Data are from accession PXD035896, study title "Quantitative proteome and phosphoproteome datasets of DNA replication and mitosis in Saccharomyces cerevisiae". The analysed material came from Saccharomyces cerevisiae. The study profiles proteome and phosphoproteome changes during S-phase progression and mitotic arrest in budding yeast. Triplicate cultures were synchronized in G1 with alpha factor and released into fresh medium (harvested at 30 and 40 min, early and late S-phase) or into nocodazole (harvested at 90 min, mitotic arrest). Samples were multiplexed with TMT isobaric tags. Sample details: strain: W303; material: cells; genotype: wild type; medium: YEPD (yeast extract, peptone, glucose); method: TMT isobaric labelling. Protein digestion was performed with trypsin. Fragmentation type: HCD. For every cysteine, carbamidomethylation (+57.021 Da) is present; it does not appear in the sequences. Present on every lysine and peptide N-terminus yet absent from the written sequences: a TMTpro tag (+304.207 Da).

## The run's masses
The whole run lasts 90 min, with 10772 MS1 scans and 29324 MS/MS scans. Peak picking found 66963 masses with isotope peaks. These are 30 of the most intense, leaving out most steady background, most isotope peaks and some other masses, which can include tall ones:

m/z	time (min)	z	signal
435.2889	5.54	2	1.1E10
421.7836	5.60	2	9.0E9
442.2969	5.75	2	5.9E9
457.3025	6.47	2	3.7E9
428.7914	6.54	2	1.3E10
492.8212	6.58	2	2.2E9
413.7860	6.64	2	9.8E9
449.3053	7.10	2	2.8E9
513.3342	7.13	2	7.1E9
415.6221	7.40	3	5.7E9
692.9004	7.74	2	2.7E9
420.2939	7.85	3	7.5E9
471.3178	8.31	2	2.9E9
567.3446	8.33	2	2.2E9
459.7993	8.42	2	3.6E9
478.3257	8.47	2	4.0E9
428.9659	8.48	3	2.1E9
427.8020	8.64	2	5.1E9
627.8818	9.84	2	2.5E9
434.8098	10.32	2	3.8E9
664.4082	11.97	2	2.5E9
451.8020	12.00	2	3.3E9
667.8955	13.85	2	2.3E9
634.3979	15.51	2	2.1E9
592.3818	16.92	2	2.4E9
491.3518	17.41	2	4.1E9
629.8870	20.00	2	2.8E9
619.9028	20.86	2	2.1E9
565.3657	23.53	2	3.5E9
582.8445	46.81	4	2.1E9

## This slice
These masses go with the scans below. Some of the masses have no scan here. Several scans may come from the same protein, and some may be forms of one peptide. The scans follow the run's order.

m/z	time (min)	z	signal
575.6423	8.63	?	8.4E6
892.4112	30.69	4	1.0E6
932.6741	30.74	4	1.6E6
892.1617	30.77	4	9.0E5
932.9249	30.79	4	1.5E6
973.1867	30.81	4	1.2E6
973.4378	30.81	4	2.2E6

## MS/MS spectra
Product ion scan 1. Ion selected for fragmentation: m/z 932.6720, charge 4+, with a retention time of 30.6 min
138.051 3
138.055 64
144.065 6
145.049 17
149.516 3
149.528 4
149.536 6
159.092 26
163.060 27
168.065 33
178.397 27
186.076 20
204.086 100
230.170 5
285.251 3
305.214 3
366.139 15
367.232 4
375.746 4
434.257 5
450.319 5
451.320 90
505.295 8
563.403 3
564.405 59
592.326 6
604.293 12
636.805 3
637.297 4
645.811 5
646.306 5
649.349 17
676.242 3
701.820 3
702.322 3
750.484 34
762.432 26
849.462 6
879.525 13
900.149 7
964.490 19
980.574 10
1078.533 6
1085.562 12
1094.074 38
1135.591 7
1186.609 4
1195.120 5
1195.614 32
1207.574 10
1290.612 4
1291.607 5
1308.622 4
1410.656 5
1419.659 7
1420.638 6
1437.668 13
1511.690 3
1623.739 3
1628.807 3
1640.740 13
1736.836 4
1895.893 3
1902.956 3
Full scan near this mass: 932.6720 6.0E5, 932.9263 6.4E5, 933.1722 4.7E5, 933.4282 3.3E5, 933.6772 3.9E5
Ion assignments: 451.320: y1 +K | 564.405: y2 +L | 750.484: y3 +W | 375.746: y3++ | 879.525: y4 +E | 980.574: y5 +T | 434.257: b1 +E | 505.295: b2 +A | 592.326: b3 +S | 649.349: b4 +G | 762.432: b5 +L | 849.462: b6 +S | 964.490: b7 +D | 1078.533: b8 +N | 1207.574: b9 +E | 1308.622: b10 +T | 1437.668: b11 +E | 1623.739: b12 +W | 1736.836: b13 +L | 367.232: y3-NH3++ | 1290.612: b10-H2O | 1291.607: b10-NH3 | 1419.659: b11-H2O | 1420.638: b11-NH3 | 138.055: HexNAc fragment | 144.065: HexNAc fragment | 168.065: HexNAc-2H2O | 186.076: HexNAc-H2O | 204.086: HexNAc | 366.139: HexHexNAc | 1094.074: Y0++ | 1195.614: Y1++ | 159.092: immonium W | 305.214: cleaved tag
Best match: EASGLSDN(HexNAc2Hex7)ETEWLK
Confidence: very likely
Could also be: none
Source protein: Lysophospholipase 1 (PLB1, P39105)

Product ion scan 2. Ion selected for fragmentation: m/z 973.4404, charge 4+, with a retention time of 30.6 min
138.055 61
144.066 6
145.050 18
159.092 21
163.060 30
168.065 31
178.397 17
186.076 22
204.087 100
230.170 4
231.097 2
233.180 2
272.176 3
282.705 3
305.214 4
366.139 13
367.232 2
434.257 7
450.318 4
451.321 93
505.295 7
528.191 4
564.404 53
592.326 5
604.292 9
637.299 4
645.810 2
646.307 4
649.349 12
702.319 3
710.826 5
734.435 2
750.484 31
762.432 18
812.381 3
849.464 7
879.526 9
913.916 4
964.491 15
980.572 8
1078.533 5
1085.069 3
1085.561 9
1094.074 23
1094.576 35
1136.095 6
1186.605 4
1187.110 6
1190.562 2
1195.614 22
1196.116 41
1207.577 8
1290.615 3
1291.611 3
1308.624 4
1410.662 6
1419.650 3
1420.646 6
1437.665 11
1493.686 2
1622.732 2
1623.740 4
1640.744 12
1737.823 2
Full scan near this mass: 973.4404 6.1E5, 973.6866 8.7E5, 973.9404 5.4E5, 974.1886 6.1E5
Ion assignments: 451.321: y1 +K | 564.404: y2 +L | 282.705: y2++ | 750.484: y3 +W | 879.526: y4 +E | 980.572: y5 +T | 434.257: b1 +E | 505.295: b2 +A | 592.326: b3 +S | 649.349: b4 +G | 762.432: b5 +L | 849.464: b6 +S | 964.491: b7 +D | 1078.533: b8 +N | 1207.577: b9 +E | 1308.624: b10 +T | 1437.665: b11 +E | 1623.740: b12 +W | 367.232: y3-NH3++ | 1290.615: b10-H2O | 1419.650: b11-H2O | 1420.646: b11-NH3 | 734.435: a5 | 138.055: HexNAc fragment | 144.066: HexNAc fragment | 168.065: HexNAc-2H2O | 186.076: HexNAc-H2O | 204.087: HexNAc | 366.139: HexHexNAc | 528.191: Hex2HexNAc | 1094.074: Y0++ | 1195.614: Y1++ | 231.097: int ET | 159.092: immonium W | 305.214: cleaved tag | 1094.576: Y0++ isotope | 1196.116: Y1++ isotope | 1291.611: b10-H2O isotope
Best match: EASGLSDN(HexNAc2Hex8)ETEWLK at M+1
Confidence: very likely
Could also be: none
Source protein: Lysophospholipase 1 (PLB1, P39105)

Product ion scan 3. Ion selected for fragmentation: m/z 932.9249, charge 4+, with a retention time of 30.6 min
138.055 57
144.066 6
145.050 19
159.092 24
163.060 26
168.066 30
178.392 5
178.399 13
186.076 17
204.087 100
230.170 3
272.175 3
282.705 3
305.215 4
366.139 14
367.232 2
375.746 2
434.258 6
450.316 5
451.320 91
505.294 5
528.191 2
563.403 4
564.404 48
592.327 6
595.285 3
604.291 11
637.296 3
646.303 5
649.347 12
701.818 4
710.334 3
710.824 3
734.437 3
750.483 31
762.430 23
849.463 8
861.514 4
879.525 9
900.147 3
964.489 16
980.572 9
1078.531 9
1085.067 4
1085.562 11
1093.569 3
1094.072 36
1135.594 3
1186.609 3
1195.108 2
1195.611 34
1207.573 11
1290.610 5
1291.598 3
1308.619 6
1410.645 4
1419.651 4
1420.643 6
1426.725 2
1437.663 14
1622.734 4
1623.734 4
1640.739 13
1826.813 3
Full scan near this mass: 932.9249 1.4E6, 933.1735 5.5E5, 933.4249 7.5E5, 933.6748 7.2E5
Ion assignments: 451.320: y1 +K | 564.404: y2 +L | 282.705: y2++ | 750.483: y3 +W | 375.746: y3++ | 879.525: y4 +E | 980.572: y5 +T | 434.258: b1 +E | 505.294: b2 +A | 592.327: b3 +S | 649.347: b4 +G | 762.430: b5 +L | 849.463: b6 +S | 964.489: b7 +D | 1078.531: b8 +N | 1207.573: b9 +E | 1308.619: b10 +T | 1437.663: b11 +E | 1623.734: b12 +W | 367.232: y3-NH3++ | 861.514: y4-H2O | 1290.610: b10-H2O | 1291.598: b10-NH3 | 1419.651: b11-H2O | 1420.643: b11-NH3 | 734.437: a5 | 138.055: HexNAc fragment | 144.066: HexNAc fragment | 168.066: HexNAc-2H2O | 186.076: HexNAc-H2O | 204.087: HexNAc | 366.139: HexHexNAc | 528.191: Hex2HexNAc | 1094.072: Y0++ | 1195.611: Y1++ | 159.092: immonium W | 305.215: cleaved tag
Best match: EASGLSDN(HexNAc2Hex7)ETEWLK at M+1
Confidence: very likely
Could also be: none
Source protein: Lysophospholipase 1 (PLB1, P39105)

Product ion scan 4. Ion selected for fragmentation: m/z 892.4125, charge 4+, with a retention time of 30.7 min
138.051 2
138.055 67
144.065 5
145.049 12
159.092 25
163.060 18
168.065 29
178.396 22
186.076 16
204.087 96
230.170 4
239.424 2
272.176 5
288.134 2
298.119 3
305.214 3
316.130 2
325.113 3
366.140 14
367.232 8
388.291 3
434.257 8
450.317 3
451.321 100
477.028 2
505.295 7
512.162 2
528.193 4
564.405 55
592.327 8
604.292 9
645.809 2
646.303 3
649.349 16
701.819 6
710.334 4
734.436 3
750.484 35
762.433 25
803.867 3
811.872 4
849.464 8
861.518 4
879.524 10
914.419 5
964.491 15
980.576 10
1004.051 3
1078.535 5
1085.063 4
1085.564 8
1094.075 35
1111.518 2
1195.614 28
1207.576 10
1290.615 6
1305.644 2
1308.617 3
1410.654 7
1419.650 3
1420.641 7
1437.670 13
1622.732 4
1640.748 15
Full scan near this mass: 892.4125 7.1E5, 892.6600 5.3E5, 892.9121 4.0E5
Ion assignments: 451.321: y1 +K | 564.405: y2 +L | 750.484: y3 +W | 879.524: y4 +E | 980.576: y5 +T | 434.257: b1 +E | 505.295: b2 +A | 592.327: b3 +S | 649.349: b4 +G | 762.433: b5 +L | 849.464: b6 +S | 964.491: b7 +D | 1078.535: b8 +N | 1207.576: b9 +E | 1308.617: b10 +T | 1437.670: b11 +E | 367.232: y3-NH3++ | 861.518: y4-H2O | 1290.615: b10-H2O | 1419.650: b11-H2O | 1420.641: b11-NH3 | 734.436: a5 | 138.055: HexNAc fragment | 144.065: HexNAc fragment | 168.065: HexNAc-2H2O | 186.076: HexNAc-H2O | 204.087: HexNAc | 366.140: HexHexNAc | 528.193: Hex2HexNAc | 1094.075: Y0++ | 1195.614: Y1++ | 288.134: int EW-CO | 298.119: int EW-H2O | 316.130: int EW | 159.092: immonium W | 305.214: cleaved tag
Best match: EASGLSDN(HexNAc2Hex6)ETEWLK at M+1
Confidence: very likely
Could also be: none
Source protein: Lysophospholipase 1 (PLB1, P39105)

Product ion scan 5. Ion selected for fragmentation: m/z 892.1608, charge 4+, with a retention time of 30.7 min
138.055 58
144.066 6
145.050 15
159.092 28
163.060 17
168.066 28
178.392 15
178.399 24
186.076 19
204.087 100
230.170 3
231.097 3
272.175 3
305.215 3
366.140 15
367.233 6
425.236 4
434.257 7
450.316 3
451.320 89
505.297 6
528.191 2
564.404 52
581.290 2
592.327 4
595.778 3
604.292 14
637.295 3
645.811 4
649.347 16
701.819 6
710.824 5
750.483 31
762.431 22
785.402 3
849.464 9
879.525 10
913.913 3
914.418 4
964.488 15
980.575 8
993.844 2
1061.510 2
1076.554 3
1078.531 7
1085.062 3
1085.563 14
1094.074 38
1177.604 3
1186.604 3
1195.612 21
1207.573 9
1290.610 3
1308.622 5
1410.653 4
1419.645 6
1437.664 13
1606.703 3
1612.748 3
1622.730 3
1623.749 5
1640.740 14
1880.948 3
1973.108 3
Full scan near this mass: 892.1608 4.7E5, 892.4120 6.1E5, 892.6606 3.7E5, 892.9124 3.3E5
Ion assignments: 451.320: y1 +K | 564.404: y2 +L | 750.483: y3 +W | 879.525: y4 +E | 980.575: y5 +T | 434.257: b1 +E | 505.297: b2 +A | 592.327: b3 +S | 649.347: b4 +G | 762.431: b5 +L | 849.464: b6 +S | 964.488: b7 +D | 1078.531: b8 +N | 1207.573: b9 +E | 1308.622: b10 +T | 1437.664: b11 +E | 1623.749: b12 +W | 367.233: y3-NH3++ | 1061.510: b8-NH3 | 1290.610: b10-H2O | 1419.645: b11-H2O | 138.055: HexNAc fragment | 144.066: HexNAc fragment | 168.066: HexNAc-2H2O | 186.076: HexNAc-H2O | 204.087: HexNAc | 366.140: HexHexNAc | 528.191: Hex2HexNAc | 1094.074: Y0++ | 1195.612: Y1++ | 231.097: int ET | 159.092: immonium W | 305.215: cleaved tag
Best match: EASGLSDN(HexNAc2Hex6)ETEWLK
Confidence: very likely
Could also be: none
Source protein: Lysophospholipase 1 (PLB1, P39105)

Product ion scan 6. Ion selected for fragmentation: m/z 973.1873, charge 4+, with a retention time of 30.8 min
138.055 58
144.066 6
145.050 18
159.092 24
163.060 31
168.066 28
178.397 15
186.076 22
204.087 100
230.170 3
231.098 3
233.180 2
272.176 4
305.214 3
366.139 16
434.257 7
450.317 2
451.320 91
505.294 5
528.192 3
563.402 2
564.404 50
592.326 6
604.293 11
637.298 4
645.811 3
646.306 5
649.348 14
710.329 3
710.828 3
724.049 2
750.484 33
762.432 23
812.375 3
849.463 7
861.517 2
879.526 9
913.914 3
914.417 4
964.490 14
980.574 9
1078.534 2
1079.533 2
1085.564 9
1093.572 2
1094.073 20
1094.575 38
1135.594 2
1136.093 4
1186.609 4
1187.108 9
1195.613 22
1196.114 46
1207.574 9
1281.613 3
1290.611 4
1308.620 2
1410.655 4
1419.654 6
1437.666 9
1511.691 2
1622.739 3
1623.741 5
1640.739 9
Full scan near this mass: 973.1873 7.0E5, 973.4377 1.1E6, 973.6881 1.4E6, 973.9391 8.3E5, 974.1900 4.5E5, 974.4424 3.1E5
Ion assignments: 451.320: y1 +K | 564.404: y2 +L | 750.484: y3 +W | 879.526: y4 +E | 980.574: y5 +T | 434.257: b1 +E | 505.294: b2 +A | 592.326: b3 +S | 649.348: b4 +G | 762.432: b5 +L | 849.463: b6 +S | 964.490: b7 +D | 1078.534: b8 +N | 1207.574: b9 +E | 1308.620: b10 +T | 1437.666: b11 +E | 1623.741: b12 +W | 861.517: y4-H2O | 1290.611: b10-H2O | 1419.654: b11-H2O | 138.055: HexNAc fragment | 144.066: HexNAc fragment | 168.066: HexNAc-2H2O | 186.076: HexNAc-H2O | 204.087: HexNAc | 366.139: HexHexNAc | 528.192: Hex2HexNAc | 1094.073: Y0++ | 1195.613: Y1++ | 231.098: int ET | 159.092: immonium W | 305.214: cleaved tag | 1079.533: b8 isotope | 1094.575: Y0++ isotope | 1196.114: Y1++ isotope
Best match: EASGLSDN(HexNAc2Hex8)ETEWLK
Confidence: very likely
Could also be: none
Source protein: Lysophospholipase 1 (PLB1, P39105)

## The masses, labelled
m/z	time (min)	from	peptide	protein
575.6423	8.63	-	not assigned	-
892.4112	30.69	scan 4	EASGLSDN(HexNAc2Hex6)ETEWLK at M+1	PLB1
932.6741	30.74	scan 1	EASGLSDN(HexNAc2Hex7)ETEWLK	PLB1
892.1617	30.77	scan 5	EASGLSDN(HexNAc2Hex6)ETEWLK	PLB1
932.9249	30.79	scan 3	EASGLSDN(HexNAc2Hex7)ETEWLK at M+1	PLB1
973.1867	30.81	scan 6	EASGLSDN(HexNAc2Hex8)ETEWLK	PLB1
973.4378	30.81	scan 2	EASGLSDN(HexNAc2Hex8)ETEWLK at M+1	PLB1